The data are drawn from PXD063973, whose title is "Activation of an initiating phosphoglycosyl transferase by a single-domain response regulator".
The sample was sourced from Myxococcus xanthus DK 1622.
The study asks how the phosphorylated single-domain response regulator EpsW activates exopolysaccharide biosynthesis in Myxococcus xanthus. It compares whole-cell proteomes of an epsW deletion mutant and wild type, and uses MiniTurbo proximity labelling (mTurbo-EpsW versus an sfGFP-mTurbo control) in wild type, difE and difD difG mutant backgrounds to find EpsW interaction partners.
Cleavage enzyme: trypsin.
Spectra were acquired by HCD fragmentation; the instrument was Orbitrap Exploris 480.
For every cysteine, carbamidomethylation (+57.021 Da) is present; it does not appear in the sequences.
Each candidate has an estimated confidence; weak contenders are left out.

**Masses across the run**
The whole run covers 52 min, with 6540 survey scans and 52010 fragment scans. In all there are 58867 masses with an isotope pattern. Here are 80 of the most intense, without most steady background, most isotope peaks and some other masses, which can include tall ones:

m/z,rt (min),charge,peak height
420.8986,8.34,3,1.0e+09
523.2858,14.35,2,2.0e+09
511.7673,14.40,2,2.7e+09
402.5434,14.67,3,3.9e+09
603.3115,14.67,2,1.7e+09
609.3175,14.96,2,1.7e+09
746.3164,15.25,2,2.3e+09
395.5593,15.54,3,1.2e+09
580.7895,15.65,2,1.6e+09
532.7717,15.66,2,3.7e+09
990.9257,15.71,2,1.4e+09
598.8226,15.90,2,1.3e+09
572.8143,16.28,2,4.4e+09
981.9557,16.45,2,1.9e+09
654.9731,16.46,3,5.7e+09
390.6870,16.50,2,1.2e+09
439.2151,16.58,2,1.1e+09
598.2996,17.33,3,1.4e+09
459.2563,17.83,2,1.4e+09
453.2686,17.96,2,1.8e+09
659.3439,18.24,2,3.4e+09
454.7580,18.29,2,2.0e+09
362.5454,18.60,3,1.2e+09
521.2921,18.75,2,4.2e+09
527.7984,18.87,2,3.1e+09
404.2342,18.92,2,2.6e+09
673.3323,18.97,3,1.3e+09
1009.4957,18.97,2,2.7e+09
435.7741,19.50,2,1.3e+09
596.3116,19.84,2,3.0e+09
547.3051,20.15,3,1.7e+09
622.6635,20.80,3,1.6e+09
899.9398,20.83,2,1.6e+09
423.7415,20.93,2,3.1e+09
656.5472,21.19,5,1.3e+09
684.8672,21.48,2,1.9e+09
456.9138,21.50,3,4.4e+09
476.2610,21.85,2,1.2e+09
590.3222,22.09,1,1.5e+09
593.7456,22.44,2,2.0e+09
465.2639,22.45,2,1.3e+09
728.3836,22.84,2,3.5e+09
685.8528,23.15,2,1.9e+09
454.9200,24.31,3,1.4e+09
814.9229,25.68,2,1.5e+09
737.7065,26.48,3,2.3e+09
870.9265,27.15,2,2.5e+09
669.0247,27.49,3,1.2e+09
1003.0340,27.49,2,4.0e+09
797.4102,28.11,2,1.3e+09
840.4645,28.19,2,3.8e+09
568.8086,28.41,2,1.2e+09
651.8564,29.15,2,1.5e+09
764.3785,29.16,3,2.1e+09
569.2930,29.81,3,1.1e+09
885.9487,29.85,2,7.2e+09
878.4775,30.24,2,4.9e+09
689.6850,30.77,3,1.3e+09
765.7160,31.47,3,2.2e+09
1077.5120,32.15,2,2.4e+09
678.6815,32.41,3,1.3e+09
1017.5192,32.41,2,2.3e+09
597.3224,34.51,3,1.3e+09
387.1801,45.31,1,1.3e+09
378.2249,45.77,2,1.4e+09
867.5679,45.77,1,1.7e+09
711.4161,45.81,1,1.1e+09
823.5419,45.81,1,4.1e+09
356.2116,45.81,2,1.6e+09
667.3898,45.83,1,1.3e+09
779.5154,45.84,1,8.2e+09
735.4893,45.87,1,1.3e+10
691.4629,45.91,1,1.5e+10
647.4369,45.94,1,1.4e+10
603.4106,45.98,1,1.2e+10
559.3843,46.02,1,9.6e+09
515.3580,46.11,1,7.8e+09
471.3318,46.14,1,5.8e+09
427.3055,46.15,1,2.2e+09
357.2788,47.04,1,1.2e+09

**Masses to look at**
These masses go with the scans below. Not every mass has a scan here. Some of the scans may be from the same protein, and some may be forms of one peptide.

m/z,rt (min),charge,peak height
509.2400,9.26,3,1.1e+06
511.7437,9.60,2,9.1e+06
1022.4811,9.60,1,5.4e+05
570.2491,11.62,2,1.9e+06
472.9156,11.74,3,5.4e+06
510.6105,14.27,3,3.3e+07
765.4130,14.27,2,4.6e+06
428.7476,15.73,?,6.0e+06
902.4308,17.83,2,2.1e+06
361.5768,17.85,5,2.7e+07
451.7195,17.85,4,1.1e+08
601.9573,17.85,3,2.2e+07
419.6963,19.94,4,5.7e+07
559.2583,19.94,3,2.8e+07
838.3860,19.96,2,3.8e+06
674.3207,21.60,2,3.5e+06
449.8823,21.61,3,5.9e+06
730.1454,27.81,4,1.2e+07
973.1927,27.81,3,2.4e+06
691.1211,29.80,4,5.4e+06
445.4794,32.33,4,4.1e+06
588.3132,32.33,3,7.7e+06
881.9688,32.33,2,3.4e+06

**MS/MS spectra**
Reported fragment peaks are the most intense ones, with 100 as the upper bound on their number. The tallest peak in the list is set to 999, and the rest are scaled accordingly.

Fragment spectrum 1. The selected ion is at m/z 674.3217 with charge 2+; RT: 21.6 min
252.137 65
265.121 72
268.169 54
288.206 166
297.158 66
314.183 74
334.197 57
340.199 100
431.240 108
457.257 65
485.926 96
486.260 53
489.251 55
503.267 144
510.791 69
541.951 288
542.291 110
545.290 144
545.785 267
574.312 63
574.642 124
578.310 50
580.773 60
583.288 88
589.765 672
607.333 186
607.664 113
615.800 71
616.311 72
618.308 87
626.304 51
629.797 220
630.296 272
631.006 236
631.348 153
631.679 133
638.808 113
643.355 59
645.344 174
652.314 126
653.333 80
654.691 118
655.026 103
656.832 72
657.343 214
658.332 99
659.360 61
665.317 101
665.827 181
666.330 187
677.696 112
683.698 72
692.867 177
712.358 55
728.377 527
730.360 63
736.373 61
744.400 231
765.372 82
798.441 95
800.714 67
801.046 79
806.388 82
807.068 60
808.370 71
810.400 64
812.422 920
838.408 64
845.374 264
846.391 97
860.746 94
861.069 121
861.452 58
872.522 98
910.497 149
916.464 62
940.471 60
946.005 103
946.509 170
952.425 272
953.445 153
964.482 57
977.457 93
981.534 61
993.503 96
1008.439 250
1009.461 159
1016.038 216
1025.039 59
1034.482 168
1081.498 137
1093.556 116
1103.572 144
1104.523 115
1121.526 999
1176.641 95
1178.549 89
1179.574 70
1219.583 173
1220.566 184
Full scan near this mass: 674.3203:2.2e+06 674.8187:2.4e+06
Peak annotations:
m/z 340.199: y3 +LHA
m/z 503.267: y4 +Y
m/z 765.372: y6 +FD
m/z 314.183: b3 +KGQ
m/z 583.288: b6 +GPD
m/z 730.360: b7 +F
m/z 845.374: b8 +D
m/z 1008.439: b9 +Y
m/z 1121.526: b10 +L
m/z 629.797: b11(2+) +H
m/z 297.158: b3-17
m/z 665.317: precursor-18(2+)
m/z 630.296: b11(2+) 13C
Plausible peptides:
#1 KGQGPDFDYLHA: 0.99

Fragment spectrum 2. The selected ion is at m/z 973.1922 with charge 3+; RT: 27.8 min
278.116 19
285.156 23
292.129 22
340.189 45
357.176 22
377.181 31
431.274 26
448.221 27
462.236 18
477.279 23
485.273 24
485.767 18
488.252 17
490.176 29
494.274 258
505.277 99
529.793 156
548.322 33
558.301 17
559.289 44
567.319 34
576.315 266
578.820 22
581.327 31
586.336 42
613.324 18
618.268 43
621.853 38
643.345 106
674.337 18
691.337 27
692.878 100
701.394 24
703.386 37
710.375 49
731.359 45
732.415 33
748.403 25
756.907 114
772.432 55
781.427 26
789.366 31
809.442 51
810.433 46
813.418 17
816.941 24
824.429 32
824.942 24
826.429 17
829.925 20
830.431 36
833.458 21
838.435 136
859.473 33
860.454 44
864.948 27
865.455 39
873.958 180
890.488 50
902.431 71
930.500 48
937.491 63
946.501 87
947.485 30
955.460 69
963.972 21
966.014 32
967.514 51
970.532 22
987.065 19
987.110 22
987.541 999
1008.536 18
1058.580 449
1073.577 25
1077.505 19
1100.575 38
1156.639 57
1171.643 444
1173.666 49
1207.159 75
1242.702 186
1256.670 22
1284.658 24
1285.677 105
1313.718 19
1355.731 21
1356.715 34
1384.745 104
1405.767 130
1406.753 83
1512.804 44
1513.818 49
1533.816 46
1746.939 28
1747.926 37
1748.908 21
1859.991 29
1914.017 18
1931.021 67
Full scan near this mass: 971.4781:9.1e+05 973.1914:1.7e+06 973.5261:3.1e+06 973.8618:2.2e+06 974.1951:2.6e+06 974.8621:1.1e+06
Peak annotations:
m/z 431.274: y3 +QKR
m/z 732.415: y6 +AMV
m/z 833.458: y7 +T
m/z 890.488: y8 +G
m/z 987.541: y9 +P
m/z 494.274: y9(2+)
m/z 1058.580: y10 +A
m/z 529.793: y10(2+)
m/z 586.336: y11(2+) +I
m/z 1242.702: y12 +A
m/z 621.853: y12(2+)
m/z 1405.767: y13 +Y
m/z 703.386: y13(2+)
m/z 1533.816: y14 +Q
m/z 816.941: y15(2+) +V
m/z 1073.577: y20(2+)
m/z 1207.159: y23(2+) +APV
m/z 1256.670: y24(2+) +V
m/z 1313.718: y25(2+) +N
m/z 505.277: b4
m/z 576.315: b5 +A
m/z 772.432: b7 +PV
m/z 859.473: b8 +S
m/z 946.501: b9 +S
m/z 1156.639: b11 +PI
m/z 578.820: b11(2+)
m/z 1285.677: b12 +E
m/z 643.345: b12(2+)
m/z 1384.745: b13 +V
m/z 692.878: b13(2+)
m/z 1512.804: b14 +Q
m/z 756.907: b14(2+)
m/z 838.435: b15(2+) +Y
m/z 873.958: b16(2+) +A
m/z 1859.991: b17 +I
m/z 930.500: b17(2+)
m/z 1931.021: b18 +A
m/z 966.014: b18(2+)
m/z 485.273: y9-18(2+)
m/z 485.767: y9-17(2+)
m/z 488.252: b4-17
m/z 558.301: b5-18
m/z 559.289: b5-17
m/z 748.403: b14-17(2+)
m/z 829.925: b15-17(2+)
m/z 864.948: b16-18(2+)
m/z 865.455: b16-17(2+)
m/z 1914.017: b18-17
m/z 477.279: a4
m/z 548.322: a5
m/z 967.514: precursor-17(3+)
m/z 278.116: int. YN
m/z 285.156: int. NVA
m/z 292.129: int. QY
m/z 340.189: int. PIE
m/z 357.176: int. EVQ
m/z 377.181: int. YNV
m/z 448.221: int. YNVA
m/z 462.236: int. VQYA
m/z 581.327: int. PVSSPI
m/z 830.431: b15-17(2+) 13C
m/z 1513.818: b14 13C
Plausible peptides:
#1 KYNVAPVSSPIEVQYAIAPGTAMVQKR: 0.99

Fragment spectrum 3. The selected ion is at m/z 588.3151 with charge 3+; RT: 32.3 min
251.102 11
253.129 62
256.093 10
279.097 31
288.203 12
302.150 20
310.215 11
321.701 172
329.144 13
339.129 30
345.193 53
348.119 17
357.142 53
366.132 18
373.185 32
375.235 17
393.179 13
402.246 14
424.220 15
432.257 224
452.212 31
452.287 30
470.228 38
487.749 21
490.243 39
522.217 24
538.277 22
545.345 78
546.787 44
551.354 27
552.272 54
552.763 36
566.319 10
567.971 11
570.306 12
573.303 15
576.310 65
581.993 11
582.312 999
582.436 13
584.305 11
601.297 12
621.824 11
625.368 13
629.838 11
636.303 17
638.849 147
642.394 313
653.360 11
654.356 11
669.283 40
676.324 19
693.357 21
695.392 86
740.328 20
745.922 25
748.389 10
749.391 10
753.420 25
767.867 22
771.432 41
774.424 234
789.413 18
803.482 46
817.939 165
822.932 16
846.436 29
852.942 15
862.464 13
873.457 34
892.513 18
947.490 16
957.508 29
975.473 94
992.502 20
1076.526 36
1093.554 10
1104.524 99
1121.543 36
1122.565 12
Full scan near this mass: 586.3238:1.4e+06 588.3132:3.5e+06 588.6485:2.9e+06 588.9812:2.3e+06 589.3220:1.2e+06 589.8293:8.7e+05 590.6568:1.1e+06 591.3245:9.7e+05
Peak annotations:
m/z 288.203: y2 +LR
m/z 375.235: y3 +S
m/z 432.257: y4 +G
m/z 545.345: y5 +I
m/z 642.394: y6 +P
m/z 321.701: y6(2+)
m/z 771.432: y7 +E
m/z 490.243: y9(2+) +GE(na)
m/z 546.787: y10(2+) +L
m/z 582.312: y11(2+) +A
m/z 638.849: y12(2+) +L
m/z 695.392: y13(2+) +L
m/z 774.424: y15(2+) +GT
m/z 817.939: y16(2+) +S
m/z 992.502: b10
m/z 1121.543: b11 +E
m/z 625.368: y6-17
m/z 753.420: y7-18
m/z 538.277: y10-17(2+)
m/z 573.303: y11-18(2+)
m/z 629.838: y12-18(2+)
m/z 256.093: b3-17
m/z 357.142: b4-17
m/z 470.228: b5-17
m/z 653.360: b7-18
m/z 975.473: b10-17
m/z 1104.524: b11-17
m/z 1093.554: a11
Plausible peptides:
#1 QSGTLLALGEEPIGSLR, carrying a sodium ion in place of a proton (+21.982 Da) at an undetermined site: 0.90

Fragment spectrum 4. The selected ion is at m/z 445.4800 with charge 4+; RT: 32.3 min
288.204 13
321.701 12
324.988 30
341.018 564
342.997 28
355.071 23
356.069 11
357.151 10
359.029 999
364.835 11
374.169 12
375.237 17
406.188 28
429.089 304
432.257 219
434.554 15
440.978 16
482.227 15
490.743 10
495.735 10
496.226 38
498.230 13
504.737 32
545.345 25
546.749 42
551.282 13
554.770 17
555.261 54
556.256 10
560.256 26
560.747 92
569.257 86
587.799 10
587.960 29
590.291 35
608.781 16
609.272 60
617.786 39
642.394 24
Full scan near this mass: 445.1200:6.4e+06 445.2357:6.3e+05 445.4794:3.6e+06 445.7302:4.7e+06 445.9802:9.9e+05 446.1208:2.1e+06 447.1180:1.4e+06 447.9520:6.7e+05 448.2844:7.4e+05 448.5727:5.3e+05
Peak annotations:
m/z 288.204: y2 +LR
m/z 375.237: y3 +S
m/z 432.257: y4 +G
m/z 545.345: y5 +I
m/z 642.394: y6 +P
m/z 321.701: y6(2+)
m/z 498.230: y9(2+) +GEE(ca)
m/z 554.770: y10(2+) +L
m/z 590.291: y11(2+) +A
m/z 374.169: b4
m/z 440.978: precursor-18(4+)
Plausible peptides:
#1 QSGTLLALGEEPIGSLR and a calcium ion in place of two protons (+37.947 Da), position not fixed by the fragments: 0.40

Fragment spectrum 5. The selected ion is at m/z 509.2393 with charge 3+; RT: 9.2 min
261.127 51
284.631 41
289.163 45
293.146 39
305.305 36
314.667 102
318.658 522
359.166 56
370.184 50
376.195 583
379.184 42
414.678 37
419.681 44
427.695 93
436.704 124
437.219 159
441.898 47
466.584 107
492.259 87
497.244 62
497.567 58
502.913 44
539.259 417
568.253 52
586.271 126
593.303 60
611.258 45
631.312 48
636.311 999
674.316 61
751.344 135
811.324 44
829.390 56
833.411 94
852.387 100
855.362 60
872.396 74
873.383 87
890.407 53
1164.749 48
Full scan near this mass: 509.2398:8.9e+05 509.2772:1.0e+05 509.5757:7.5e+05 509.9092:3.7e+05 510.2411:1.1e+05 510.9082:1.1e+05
Peak annotations:
m/z 289.163: y3 +GGR
m/z 376.195: y4 +S
m/z 539.259: y5 +Y
m/z 636.311: y6 +P
m/z 318.658: y6(2+)
m/z 751.344: y7 +D
m/z 852.387: y8 +T
m/z 890.407: b8
m/z 359.166: y4-17
m/z 261.127: y5-18(2+)
m/z 586.271: b5-17
m/z 293.146: b5-18(2+)
m/z 379.184: b7-18(2+)
m/z 872.396: b8-18
m/z 873.383: b8-17
m/z 436.704: b8-18(2+)
Plausible peptides:
#1 QMKNTATDPYSGGR: 0.90

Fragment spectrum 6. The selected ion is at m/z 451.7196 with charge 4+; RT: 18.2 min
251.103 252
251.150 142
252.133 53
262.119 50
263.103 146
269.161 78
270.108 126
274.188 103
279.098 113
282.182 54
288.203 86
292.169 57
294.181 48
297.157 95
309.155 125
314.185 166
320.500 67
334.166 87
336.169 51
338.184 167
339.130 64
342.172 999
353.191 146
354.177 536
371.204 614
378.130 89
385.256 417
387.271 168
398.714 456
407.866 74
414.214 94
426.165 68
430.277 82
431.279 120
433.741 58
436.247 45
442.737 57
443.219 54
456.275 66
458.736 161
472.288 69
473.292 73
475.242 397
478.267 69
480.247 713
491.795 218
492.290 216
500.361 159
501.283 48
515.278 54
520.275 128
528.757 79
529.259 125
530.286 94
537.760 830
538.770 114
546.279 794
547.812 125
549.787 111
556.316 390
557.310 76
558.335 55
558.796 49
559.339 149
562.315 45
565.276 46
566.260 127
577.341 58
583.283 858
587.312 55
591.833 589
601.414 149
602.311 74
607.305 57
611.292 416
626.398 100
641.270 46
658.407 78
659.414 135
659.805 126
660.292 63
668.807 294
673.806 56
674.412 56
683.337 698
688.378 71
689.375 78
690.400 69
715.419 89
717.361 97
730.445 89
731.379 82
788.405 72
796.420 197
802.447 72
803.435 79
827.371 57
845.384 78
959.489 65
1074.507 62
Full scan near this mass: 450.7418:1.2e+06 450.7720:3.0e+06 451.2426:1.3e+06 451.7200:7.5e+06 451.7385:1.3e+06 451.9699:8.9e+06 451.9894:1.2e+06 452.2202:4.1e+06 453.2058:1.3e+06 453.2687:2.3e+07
Against scan 1, the neutral mass is about 456.22 Da heavier. The peaks in common include that scan's b3, b6 and b8. Moved by the same mass: that scan's y3 to 796.420 (y6 here), y4 to 959.489 (y7 here).
Peak annotations:
m/z 338.184: y2 +YR
m/z 475.242: y3 +H
m/z 546.279: y4 +A
m/z 683.337: y5 +H
m/z 342.172: y5(2+)
m/z 796.420: y6 +L
m/z 398.714: y6(2+)
m/z 959.489: y7 +Y
m/z 480.247: y7(2+)
m/z 320.500: y7(3+)
m/z 1074.507: y8 +D
m/z 537.760: y8(2+)
m/z 611.292: y9(2+) +F
m/z 407.866: y9(3+)
m/z 668.807: y10(2+) +D
m/z 314.185: b3 +KGQ
m/z 371.204: b4 +G
m/z 583.283: b6 +PD
m/z 845.384: b8 +FD
m/z 528.757: y8-18(2+)
m/z 659.805: y10-18(2+)
m/z 660.292: y10-17(2+)
m/z 297.157: b3-17
m/z 353.191: b4-18
m/z 354.177: b4-17
m/z 565.276: b6-18
m/z 566.260: b6-17
m/z 827.371: b8-18
m/z 251.103: int. DY-28
m/z 251.150: int. LH
m/z 263.103: int. DF
m/z 270.108: int. GPD
m/z 279.098: int. DY
m/z 378.130: int. DFD
m/z 414.214: int. YLH
m/z 426.165: int. FDY
Plausible peptides:
#1 KGQGPDFDYLHAHYR: 0.99

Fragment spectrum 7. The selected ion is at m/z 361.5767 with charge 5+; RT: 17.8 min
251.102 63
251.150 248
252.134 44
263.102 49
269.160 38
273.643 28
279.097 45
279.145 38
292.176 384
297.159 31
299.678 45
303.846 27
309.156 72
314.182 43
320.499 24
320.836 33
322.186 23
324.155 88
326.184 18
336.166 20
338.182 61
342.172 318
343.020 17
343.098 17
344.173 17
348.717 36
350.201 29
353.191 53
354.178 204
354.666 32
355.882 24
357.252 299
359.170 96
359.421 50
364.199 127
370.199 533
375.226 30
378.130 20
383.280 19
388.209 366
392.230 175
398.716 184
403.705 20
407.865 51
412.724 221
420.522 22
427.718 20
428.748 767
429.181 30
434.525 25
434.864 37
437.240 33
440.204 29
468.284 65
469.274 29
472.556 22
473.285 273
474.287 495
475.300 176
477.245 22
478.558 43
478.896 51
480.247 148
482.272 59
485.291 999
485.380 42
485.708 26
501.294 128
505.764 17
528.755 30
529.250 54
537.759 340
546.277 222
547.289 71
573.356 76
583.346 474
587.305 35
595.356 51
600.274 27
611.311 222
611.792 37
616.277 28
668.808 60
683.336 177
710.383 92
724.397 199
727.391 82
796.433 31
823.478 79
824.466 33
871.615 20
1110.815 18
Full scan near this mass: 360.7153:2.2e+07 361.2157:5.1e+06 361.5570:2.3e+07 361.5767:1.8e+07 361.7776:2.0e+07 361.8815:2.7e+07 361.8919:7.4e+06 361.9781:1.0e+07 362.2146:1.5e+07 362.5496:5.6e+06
Same neutral mass as scan 6, in a different charge state and at about the same time. The peaks in common include scan 6's y5, y5(2+), y6(2+), y7(2+), y7(3+), y8(2+), y9(3+) and y10(2+).
Peak annotations:
m/z 338.182: y2 +YR
m/z 546.277: y4 +AH
m/z 273.643: y4(2+)
m/z 683.336: y5 +H
m/z 342.172: y5(2+)
m/z 398.716: y6(2+) +L
m/z 480.247: y7(2+) +Y
m/z 320.499: y7(3+)
m/z 537.759: y8(2+) +D
m/z 407.865: y9(3+) +F
m/z 668.808: y10(2+) +D
m/z 478.558: y11(3+) +P
m/z 314.182: b3 +KGQ
m/z 529.250: y4-17
m/z 528.755: y8-18(2+)
m/z 297.159: b3-17
m/z 353.191: b4-18
m/z 354.178: b4-17
m/z 322.186: int. LHA
m/z 378.130: int. DFD
m/z 478.896: y11(3+) 13C
Plausible peptides:
#1 KGQGPDFDYLHAHYR: 0.99
Further peaks fit a co-eluting peptide: HIHLPEPIK [z=3] - b2 251.150, y3 357.252, b3 388.209, b4 501.294, y5 583.346, b6 727.391

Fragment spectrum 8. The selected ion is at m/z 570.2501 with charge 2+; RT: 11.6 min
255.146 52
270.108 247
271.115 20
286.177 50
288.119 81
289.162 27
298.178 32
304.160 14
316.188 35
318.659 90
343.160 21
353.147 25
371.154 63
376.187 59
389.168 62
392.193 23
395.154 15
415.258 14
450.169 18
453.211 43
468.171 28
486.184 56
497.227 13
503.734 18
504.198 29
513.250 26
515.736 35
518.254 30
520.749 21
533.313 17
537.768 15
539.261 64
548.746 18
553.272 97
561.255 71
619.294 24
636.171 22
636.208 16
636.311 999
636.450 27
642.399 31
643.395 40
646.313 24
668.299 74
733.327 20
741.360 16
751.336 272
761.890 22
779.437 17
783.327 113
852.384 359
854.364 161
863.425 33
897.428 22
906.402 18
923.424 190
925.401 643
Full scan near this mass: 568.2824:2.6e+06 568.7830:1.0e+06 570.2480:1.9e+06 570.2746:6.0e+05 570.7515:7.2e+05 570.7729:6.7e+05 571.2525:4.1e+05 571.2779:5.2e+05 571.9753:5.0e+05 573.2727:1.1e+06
Compared with scan 5, the neutral mass is about 386.21 Da lighter. The peaks in common include that scan's y3, y5, y6, y6(2+), y7 and y8. Shifted by that mass: that scan's b8 to 504.198 (b5 here).
Peak annotations:
m/z 289.162: y3 +GGR
m/z 539.261: y5 +YS
m/z 636.311: y6 +P
m/z 318.659: y6(2+)
m/z 751.336: y7 +D
m/z 852.384: y8 +T
m/z 923.424: y9 +A
m/z 288.119: b3 +N(deam)TA
m/z 389.168: b4 +T
m/z 504.198: b5 +D
m/z 733.327: y7-18
m/z 906.402: y9-17
m/z 453.211: y9-18(2+)
m/z 503.734: y10-18(2+)
m/z 270.108: b3-18
m/z 371.154: b4-18
m/z 486.184: b5-18
m/z 561.255: precursor-18(2+)
Plausible peptides:
#1 N(deam)TATDPYSGGR: 0.98

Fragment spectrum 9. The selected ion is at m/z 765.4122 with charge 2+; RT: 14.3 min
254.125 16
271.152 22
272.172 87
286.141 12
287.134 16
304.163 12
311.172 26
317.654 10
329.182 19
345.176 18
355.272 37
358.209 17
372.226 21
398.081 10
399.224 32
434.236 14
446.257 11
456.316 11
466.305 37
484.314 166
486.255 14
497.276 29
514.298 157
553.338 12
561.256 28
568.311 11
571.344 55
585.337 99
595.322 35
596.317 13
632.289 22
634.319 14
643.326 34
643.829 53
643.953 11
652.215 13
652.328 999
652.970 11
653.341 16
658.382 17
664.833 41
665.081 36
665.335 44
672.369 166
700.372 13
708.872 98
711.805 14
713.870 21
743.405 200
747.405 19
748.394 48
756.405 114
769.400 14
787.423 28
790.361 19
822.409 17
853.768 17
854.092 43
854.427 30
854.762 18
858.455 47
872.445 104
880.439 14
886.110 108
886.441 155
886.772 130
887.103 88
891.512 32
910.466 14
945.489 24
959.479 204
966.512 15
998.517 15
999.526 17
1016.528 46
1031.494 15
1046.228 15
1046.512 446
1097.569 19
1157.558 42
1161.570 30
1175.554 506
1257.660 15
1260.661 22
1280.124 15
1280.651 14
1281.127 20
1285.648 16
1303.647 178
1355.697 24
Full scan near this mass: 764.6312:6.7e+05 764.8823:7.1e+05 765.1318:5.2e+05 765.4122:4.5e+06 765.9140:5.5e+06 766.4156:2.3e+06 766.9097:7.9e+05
Peak annotations:
m/z 304.163: y2 +ER
m/z 514.298: y4 +PL
m/z 585.337: y5 +A
m/z 672.369: y6 +S
m/z 743.405: y7 +A
m/z 872.445: y8 +E
m/z 959.479: y9 +S
m/z 1046.512: y10 +S
m/z 1175.554: y11 +E
m/z 1303.647: y12 +K
m/z 652.328: y12(2+)
m/z 708.872: y13(2+) +I
m/z 355.272: b3 +LIK
m/z 484.314: b4 +E
m/z 571.344: b5 +S
m/z 658.382: b6 +S
m/z 787.423: b7 +E
m/z 858.455: b8 +A
m/z 945.489: b9 +S
m/z 1016.528: b10 +A
m/z 1355.697: b13 +PLE
m/z 287.134: y2-17
m/z 497.276: y4-17
m/z 568.311: y5-17
m/z 1285.648: y12-18
m/z 643.326: y12-18(2+)
m/z 466.305: b4-18
m/z 553.338: b5-18
m/z 998.517: b10-18
m/z 456.316: a4
m/z 756.405: precursor-18(2+)
m/z 345.176: int. KES
m/z 643.829: y12-18(2+) 13C
m/z 999.526: b10-18 13C
Plausible peptides:
#1 LIKESSEASAPLER: 0.99
Further peaks fit a co-eluting peptide: GGRVPELTGTESTAR [z=2] - b3 271.152, y4 434.236, b6 596.317, y11 1161.570

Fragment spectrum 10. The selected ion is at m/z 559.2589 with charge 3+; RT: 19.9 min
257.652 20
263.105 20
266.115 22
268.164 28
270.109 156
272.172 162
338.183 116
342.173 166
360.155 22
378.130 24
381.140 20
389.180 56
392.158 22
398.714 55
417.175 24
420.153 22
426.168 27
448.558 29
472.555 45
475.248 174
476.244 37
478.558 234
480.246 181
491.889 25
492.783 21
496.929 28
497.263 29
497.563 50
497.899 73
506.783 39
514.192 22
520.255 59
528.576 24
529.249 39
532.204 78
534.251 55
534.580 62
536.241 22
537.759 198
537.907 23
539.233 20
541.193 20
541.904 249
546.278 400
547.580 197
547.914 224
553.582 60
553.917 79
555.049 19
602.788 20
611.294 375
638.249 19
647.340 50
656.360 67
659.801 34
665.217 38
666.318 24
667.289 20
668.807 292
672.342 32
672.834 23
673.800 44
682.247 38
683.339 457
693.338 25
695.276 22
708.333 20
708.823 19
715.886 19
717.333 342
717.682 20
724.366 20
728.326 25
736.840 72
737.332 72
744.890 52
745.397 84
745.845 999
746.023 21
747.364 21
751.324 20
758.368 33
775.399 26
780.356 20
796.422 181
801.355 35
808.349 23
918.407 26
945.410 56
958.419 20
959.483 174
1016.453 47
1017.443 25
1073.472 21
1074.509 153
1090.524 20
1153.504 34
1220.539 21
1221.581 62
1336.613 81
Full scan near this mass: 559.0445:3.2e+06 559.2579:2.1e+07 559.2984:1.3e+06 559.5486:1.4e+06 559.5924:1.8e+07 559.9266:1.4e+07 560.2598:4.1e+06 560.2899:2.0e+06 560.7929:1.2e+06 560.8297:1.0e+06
Relative to scan 7, this peptide measures about 128.09 Da lighter. The peaks in common include scan 7's y4, y5, y5(2+), y6(2+), y7(2+), y8(2+), y10(2+) and y11(3+).
Peak annotations:
m/z 338.183: y2 +YR
m/z 546.278: y4 +AH
m/z 683.339: y5 +H
m/z 342.173: y5(2+)
m/z 796.422: y6 +L
m/z 398.714: y6(2+)
m/z 959.483: y7 +Y
m/z 480.246: y7(2+)
m/z 1074.509: y8 +D
m/z 537.759: y8(2+)
m/z 1221.581: y9 +F
m/z 611.294: y9(2+)
m/z 1336.613: y10 +D
m/z 668.807: y10(2+)
m/z 717.333: y11(2+) +P
m/z 478.558: y11(3+)
m/z 745.845: y12(2+) +G
m/z 497.563: y12(3+)
m/z 751.324: b13(2+)
m/z 529.249: y4-17
m/z 659.801: y10-18(2+)
m/z 708.333: y11-18(2+)
m/z 708.823: y11-17(2+)
m/z 736.840: y12-18(2+)
m/z 737.332: y12-17(2+)
m/z 801.355: y13-17(2+)
m/z 553.582: precursor-17(3+)
m/z 270.109: int. GPD
m/z 360.155: int. PDF
m/z 378.130: int. DFD
m/z 417.175: int. GPDF
m/z 426.168: int. FDY
m/z 541.193: int. DFDY
m/z 638.249: int. PDFDY
m/z 497.899: y12(3+) 13C
m/z 553.917: precursor-17(3+) 13C
Plausible peptides:
#1 GQGPDFDYLHAHYR: 0.99
Further peaks fit a co-eluting peptide: FRDTPKPGILEGFQDEQKK [z=4] - b4 520.255, y5 647.340, b6 745.397, y6 775.399

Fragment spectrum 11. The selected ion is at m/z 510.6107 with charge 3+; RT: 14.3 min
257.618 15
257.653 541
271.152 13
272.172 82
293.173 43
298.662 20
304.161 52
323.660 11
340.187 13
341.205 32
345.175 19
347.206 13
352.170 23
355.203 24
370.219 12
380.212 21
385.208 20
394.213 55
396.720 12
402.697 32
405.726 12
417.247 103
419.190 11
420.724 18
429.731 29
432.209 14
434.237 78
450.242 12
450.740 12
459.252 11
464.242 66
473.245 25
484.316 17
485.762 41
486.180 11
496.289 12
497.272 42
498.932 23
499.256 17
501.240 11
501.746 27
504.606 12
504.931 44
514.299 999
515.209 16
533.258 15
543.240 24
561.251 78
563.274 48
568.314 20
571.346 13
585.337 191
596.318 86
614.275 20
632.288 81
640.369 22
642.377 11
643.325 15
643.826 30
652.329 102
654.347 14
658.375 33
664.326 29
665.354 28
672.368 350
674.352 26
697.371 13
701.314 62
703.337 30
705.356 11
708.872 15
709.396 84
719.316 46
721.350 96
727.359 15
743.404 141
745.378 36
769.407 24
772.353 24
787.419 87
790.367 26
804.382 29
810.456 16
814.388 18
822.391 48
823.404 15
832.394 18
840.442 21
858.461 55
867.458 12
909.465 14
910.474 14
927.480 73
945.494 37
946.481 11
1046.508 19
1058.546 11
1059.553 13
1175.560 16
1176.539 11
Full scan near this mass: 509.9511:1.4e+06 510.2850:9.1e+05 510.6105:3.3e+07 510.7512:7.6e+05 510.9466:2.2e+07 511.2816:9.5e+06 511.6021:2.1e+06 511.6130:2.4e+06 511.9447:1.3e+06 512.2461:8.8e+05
Same neutral mass as scan 9, at another charge and at about the same time. Recurring here: scan 9's y4, y5, y6, y7, y10, y11, y12(2+) and y13(2+).
Peak annotations:
m/z 304.161: y2 +ER
m/z 417.247: y3 +L
m/z 514.299: y4 +P
m/z 257.653: y4(2+)
m/z 585.337: y5 +A
m/z 293.173: y5(2+)
m/z 672.368: y6 +S
m/z 743.404: y7 +A
m/z 1046.508: y10 +SSE
m/z 1175.560: y11 +E
m/z 652.329: y12(2+) +K
m/z 708.872: y13(2+) +I
m/z 484.316: b4
m/z 571.346: b5 +S
m/z 658.375: b6 +S
m/z 787.419: b7 +E
m/z 394.213: b7(2+)
m/z 858.461: b8 +A
m/z 429.731: b8(2+)
m/z 945.494: b9 +S
m/z 473.245: b9(2+)
m/z 496.289: y4-18
m/z 497.272: y4-17
m/z 568.314: y5-17
m/z 643.325: y12-18(2+)
m/z 640.369: b6-18
m/z 769.407: b7-18
m/z 385.208: b7-18(2+)
m/z 840.442: b8-18
m/z 420.724: b8-18(2+)
m/z 927.480: b9-18
m/z 464.242: b9-18(2+)
m/z 504.606: precursor-18(3+)
m/z 504.931: precursor-17(3+)
m/z 340.187: int. PLE
m/z 345.175: int. KES
m/z 432.209: int. KESS
Plausible peptides:
#1 LIKESSEASAPLER: 0.99
Further peaks fit a co-eluting peptide: GGRVPELTGTESTAR [z=3] - b3 271.152, y3 347.206, b4 370.219, y4 434.237, b6 596.318, y6 664.326, b7 709.396, y7 721.350, y8 822.391

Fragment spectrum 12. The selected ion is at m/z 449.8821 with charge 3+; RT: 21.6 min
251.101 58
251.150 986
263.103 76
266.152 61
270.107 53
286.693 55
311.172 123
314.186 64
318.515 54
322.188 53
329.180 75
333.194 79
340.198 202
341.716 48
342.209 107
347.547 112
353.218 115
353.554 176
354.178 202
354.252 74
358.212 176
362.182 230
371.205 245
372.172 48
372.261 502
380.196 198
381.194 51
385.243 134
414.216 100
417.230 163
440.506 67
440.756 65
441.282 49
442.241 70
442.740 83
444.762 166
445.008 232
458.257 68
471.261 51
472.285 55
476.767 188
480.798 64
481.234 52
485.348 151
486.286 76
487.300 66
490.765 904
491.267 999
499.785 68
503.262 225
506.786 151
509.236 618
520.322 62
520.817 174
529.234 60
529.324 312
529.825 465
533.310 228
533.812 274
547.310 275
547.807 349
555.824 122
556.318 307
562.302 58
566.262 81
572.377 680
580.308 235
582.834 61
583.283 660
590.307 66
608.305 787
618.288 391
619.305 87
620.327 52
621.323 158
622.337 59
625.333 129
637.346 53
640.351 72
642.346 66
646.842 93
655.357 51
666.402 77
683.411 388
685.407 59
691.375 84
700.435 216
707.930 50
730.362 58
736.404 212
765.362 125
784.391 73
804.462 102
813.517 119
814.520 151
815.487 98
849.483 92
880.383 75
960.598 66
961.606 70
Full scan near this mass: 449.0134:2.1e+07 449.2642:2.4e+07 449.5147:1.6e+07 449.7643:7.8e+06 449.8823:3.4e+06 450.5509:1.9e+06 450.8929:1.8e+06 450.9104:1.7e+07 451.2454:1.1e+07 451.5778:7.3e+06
The same neutral mass as scan 1, at another charge and at about the same time. Recurring here: that scan's b3, b6, y3, y4 and y6.
Peak annotations:
m/z 340.198: y3 +LHA
m/z 503.262: y4 +Y
m/z 618.288: y5 +D
m/z 765.362: y6 +F
m/z 880.383: y7 +D
m/z 314.186: b3 +KGQ
m/z 371.205: b4 +G
m/z 583.283: b6 +PD
m/z 322.188: y3-18
m/z 354.178: b4-17
m/z 566.262: b6-17
Plausible peptides:
#1 KGQGPDFDYLHA: 0.90

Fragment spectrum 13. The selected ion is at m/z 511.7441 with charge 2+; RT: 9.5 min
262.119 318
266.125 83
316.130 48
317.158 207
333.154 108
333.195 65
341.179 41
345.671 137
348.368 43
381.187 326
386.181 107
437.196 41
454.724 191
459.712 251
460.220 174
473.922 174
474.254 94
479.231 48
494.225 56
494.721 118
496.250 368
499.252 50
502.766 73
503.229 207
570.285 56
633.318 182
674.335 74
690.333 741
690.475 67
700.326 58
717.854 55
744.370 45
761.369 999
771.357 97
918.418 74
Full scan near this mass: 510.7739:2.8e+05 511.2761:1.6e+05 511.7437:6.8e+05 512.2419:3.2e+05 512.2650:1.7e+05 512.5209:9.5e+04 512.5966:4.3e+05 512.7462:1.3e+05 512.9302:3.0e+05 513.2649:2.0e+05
Peak annotations:
m/z 496.250: y4
m/z 633.318: y5 +H
m/z 317.158: y5(2+)
m/z 690.333: y6 +G
m/z 345.671: y6(2+)
m/z 761.369: y7 +A
m/z 381.187: y7(2+)
m/z 454.724: y8(2+) +F
m/z 262.119: b2 +NF
m/z 333.154: b3 +A
m/z 479.231: y4-17
m/z 316.130: b3-17
m/z 503.229: precursor-17(2+)
m/z 266.125: int. AGH
Plausible peptides:
#1 NFAGHYSAR: 0.99

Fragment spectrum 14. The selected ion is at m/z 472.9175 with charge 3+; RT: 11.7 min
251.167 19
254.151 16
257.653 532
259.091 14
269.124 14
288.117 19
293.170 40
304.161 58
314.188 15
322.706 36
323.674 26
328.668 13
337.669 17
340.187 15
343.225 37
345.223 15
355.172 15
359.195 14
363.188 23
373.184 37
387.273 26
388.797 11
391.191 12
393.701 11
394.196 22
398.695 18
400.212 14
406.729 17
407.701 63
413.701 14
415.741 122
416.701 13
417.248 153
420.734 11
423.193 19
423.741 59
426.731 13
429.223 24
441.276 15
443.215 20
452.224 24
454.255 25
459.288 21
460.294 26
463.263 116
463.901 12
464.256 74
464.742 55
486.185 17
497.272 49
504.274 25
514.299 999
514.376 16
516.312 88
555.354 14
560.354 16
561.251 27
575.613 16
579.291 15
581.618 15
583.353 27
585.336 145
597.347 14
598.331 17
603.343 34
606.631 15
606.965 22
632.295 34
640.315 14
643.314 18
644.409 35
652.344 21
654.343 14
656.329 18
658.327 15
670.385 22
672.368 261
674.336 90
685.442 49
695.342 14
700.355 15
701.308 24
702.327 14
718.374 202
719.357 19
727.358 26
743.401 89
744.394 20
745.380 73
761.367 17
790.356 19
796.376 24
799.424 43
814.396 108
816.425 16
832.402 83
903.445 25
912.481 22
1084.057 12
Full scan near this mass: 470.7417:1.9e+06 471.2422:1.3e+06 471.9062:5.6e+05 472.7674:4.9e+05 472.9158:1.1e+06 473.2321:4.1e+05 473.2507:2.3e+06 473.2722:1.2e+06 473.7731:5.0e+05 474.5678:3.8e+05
Compared with scan 9, this peptide measures about 113.08 Da lighter. Shared peaks include scan 9's y2, y4, y5, y6 and y7. Moved by the same mass: that scan's b7 to 674.336 (b6 here), b8 to 745.380 (b7 here), b9 to 832.402 (b8 here), b10 to 903.445 (b9 here).
Peak annotations:
m/z 304.161: y2 +ER
m/z 417.248: y3 +L
m/z 514.299: y4 +P
m/z 257.653: y4(2+)
m/z 585.336: y5 +A
m/z 293.170: y5(2+)
m/z 672.368: y6 +S
m/z 743.401: y7 +A
m/z 674.336: b6
m/z 337.669: b6(2+)
m/z 745.380: b7 +A
m/z 373.184: b7(2+)
m/z 832.402: b8 +S
m/z 416.701: b8(2+)
m/z 903.445: b9 +A
m/z 452.224: b9(2+)
m/z 400.212: y3-17
m/z 497.272: y4-17
m/z 643.314: y12-18(2+)
m/z 656.329: b6-18
m/z 328.668: b6-18(2+)
m/z 727.358: b7-18
m/z 814.396: b8-18
m/z 407.701: b8-18(2+)
m/z 443.215: b9-18(2+)
m/z 288.117: int. SEA
m/z 340.187: int. PLE
Plausible peptides:
#1 IKESSEASAPLER: 0.99

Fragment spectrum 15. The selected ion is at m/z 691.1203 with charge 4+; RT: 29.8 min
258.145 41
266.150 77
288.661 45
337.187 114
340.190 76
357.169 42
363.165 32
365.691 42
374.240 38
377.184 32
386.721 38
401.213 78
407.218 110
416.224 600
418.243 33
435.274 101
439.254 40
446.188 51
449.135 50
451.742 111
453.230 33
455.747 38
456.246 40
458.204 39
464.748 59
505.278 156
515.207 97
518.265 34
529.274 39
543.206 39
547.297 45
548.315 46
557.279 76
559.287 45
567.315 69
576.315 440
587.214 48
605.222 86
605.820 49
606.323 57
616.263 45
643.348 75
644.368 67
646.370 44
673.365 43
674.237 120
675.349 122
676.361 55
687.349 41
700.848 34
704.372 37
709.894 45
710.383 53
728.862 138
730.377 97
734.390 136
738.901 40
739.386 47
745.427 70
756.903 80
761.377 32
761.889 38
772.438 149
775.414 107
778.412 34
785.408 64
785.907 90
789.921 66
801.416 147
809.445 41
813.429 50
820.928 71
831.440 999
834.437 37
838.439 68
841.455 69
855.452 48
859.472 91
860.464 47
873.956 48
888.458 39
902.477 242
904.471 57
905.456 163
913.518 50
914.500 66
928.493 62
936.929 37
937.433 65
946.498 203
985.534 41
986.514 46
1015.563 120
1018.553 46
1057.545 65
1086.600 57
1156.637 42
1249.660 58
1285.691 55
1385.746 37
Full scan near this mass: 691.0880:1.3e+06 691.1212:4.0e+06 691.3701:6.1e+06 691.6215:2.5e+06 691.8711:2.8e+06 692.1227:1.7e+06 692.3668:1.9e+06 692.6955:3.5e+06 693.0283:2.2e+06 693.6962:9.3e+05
Compared with scan 2, this peptide measures about 156.10 Da lighter. Recurring here: scan 2's b8, b9, b11, b12, b12(2+), b14(2+), b15(2+) and b16(2+). Moved by the same mass, divided by the ion's charge: that scan's y8 to 734.390 (y7 here), y9 to 831.440 (y8 here), y9(2+) to 416.224 (y8(2+) here), y10 to 902.477 (y9 here), y10(2+) to 451.742 (y9(2+) here).
Peak annotations:
m/z 374.240: y3 +VQK
m/z 734.390: y7
m/z 831.440: y8 +P
m/z 416.224: y8(2+)
m/z 902.477: y9 +A
m/z 451.742: y9(2+)
m/z 1015.563: y10 +I
m/z 1086.600: y11 +A
m/z 1249.660: y12 +Y
m/z 738.901: y14(2+) +VQ
m/z 505.278: b4
m/z 576.315: b5 +A
m/z 288.661: b5(2+)
m/z 673.365: b6 +P
m/z 337.187: b6(2+)
m/z 772.438: b7 +V
m/z 386.721: b7(2+)
m/z 859.472: b8 +S
m/z 946.498: b9 +S
m/z 1156.637: b11 +PI
m/z 1285.691: b12 +E
m/z 643.348: b12(2+)
m/z 756.903: b14(2+) +VQ
m/z 838.439: b15(2+) +Y
m/z 873.956: b16(2+) +A
m/z 258.145: y2-17
m/z 813.429: y8-18
m/z 407.218: y8-18(2+)
m/z 986.514: y19-18(2+)
m/z 559.287: b5-17
m/z 841.455: b8-18
m/z 928.493: b9-18
m/z 464.748: b9-18(2+)
m/z 363.165: int. QYA
m/z 377.184: int. YNV
m/z 439.254: int. PIEV
m/z 458.204: int. PGTAM
m/z 557.279: int. PGTAMV
m/z 567.315: int. PIEVQ
m/z 730.377: int. PIEVQY
Plausible peptides:
#1 KYNVAPVSSPIEVQYAIAPGTAMVQK: 0.80
#2 KYNVAPVSSPIEVQYAIAPGATMVQK: 0.15

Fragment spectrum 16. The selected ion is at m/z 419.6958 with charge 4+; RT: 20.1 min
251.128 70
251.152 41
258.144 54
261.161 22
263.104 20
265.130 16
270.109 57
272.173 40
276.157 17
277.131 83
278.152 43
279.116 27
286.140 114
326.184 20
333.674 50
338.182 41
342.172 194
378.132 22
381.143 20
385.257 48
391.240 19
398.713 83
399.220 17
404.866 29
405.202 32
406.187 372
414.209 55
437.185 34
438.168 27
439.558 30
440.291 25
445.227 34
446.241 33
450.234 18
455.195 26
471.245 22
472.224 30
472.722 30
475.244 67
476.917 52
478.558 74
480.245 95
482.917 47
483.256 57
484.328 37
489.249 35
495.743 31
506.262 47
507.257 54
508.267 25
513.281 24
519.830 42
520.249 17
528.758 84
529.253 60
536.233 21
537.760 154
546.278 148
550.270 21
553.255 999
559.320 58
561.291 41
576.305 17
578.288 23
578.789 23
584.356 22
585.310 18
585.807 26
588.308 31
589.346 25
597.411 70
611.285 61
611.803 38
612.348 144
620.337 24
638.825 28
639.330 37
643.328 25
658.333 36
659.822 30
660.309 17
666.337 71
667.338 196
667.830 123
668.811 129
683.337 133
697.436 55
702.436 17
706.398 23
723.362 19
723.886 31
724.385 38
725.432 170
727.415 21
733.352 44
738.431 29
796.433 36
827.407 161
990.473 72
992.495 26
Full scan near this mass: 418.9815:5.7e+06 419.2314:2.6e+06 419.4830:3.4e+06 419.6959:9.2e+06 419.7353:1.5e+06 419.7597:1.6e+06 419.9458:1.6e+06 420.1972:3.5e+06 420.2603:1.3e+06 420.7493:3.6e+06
The same neutral mass as scan 10, in a different charge state and at about the same time. Shared peaks include that scan's y5(2+), y6, y6(2+), y7(2+), y8(2+), y9(2+), y10(2+) and y11(3+).
Peak annotations:
m/z 338.182: y2 +YR
m/z 475.244: y3 +H
m/z 546.278: y4 +A
m/z 683.337: y5 +H
m/z 342.172: y5(2+)
m/z 796.433: y6 +L
m/z 398.713: y6(2+)
m/z 480.245: y7(2+) +Y
m/z 537.760: y8(2+) +D
m/z 611.285: y9(2+) +F
m/z 668.811: y10(2+) +D
m/z 478.558: y11(3+) +P
m/z 455.195: b5
m/z 529.253: y4-17
m/z 265.130: y4-17(2+)
m/z 528.758: y8-18(2+)
m/z 437.185: b5-18
m/z 438.168: b5-17
m/z 270.109: int. GPD
m/z 378.132: int. DFD
Plausible peptides:
#1 GQGPDFDYLHAHYR: 0.99
Further peaks fit a co-eluting peptide: LILGTGKYPSHDIMK [z=4] - y2 278.152, y3 391.240, y4 506.262, y7 827.407, y8 990.473

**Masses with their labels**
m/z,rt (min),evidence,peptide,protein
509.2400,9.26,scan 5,QMKNTATDPYSGGR,2-oxoisovalerate dehydrogenase subunit alpha (Q1D3P1)
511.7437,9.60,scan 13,NFAGHYSAR,2-oxoisovalerate dehydrogenase subunit alpha (Q1D3P1)
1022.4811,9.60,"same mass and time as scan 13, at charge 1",NFAGHYSAR,2-oxoisovalerate dehydrogenase subunit alpha (Q1D3P1)
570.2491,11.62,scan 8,N(deam)TATDPYSGGR,2-oxoisovalerate dehydrogenase subunit alpha (Q1D3P1)
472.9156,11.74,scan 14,IKESSEASAPLER,2-oxoisovalerate dehydrogenase subunit alpha (Q1D3P1)
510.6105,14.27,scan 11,LIKESSEASAPLER,2-oxoisovalerate dehydrogenase subunit alpha (Q1D3P1)
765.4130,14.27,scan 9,LIKESSEASAPLER,2-oxoisovalerate dehydrogenase subunit alpha (Q1D3P1)
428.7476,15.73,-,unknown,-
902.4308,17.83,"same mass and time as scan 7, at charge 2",KGQGPDFDYLHAHYR,2-oxoisovalerate dehydrogenase subunit alpha (Q1D3P1)
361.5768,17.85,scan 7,KGQGPDFDYLHAHYR,2-oxoisovalerate dehydrogenase subunit alpha (Q1D3P1)
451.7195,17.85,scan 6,KGQGPDFDYLHAHYR,2-oxoisovalerate dehydrogenase subunit alpha (Q1D3P1)
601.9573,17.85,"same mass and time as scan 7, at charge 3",KGQGPDFDYLHAHYR,2-oxoisovalerate dehydrogenase subunit alpha (Q1D3P1)
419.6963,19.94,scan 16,GQGPDFDYLHAHYR,2-oxoisovalerate dehydrogenase subunit alpha (Q1D3P1)
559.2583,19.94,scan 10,GQGPDFDYLHAHYR,2-oxoisovalerate dehydrogenase subunit alpha (Q1D3P1)
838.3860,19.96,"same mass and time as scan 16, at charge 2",GQGPDFDYLHAHYR,2-oxoisovalerate dehydrogenase subunit alpha (Q1D3P1)
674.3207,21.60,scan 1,KGQGPDFDYLHA,2-oxoisovalerate dehydrogenase subunit alpha (Q1D3P1)
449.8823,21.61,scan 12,KGQGPDFDYLHA,2-oxoisovalerate dehydrogenase subunit alpha (Q1D3P1)
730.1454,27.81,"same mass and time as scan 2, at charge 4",KYNVAPVSSPIEVQYAIAPGTAMVQKR,2-oxoisovalerate dehydrogenase subunit alpha (Q1D3P1)
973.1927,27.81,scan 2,KYNVAPVSSPIEVQYAIAPGTAMVQKR,2-oxoisovalerate dehydrogenase subunit alpha (Q1D3P1)
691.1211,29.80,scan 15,KYNVAPVSSPIEVQYAIAPGTAMVQK (uncertain),"2-oxoisovalerate dehydrogenase subunit alpha (Q1D3P1), if the peptide is right"
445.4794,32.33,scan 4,QSGTLLALGEEPIGSLR with a calcium ion in place of two protons (+37.947 Da); the site is not settled (only a guess),"2-oxoisovalerate dehydrogenase subunit alpha (Q1D3P1), if the peptide is right"
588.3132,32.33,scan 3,"QSGTLLALGEEPIGSLR, carrying a sodium ion in place of a proton (+21.982 Da) at an undetermined site",2-oxoisovalerate dehydrogenase subunit alpha (Q1D3P1)
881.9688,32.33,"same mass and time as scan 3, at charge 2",QSGTLLALGEEPIGSLR + a sodium ion in place of a proton (+21.982 Da) (site open),2-oxoisovalerate dehydrogenase subunit alpha (Q1D3P1)

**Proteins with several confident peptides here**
- Scans 1, 2, 3, 5, 6, 7, 8, 9, 10, 11, 12, 13, 14 and 16: 10 peptides of 2-oxoisovalerate dehydrogenase subunit alpha (MXAN_4564, Q1D3P1). These scans cover residues 6-19 and 70-151 of its 336 residues. Scans 4 and 15 may belong here too.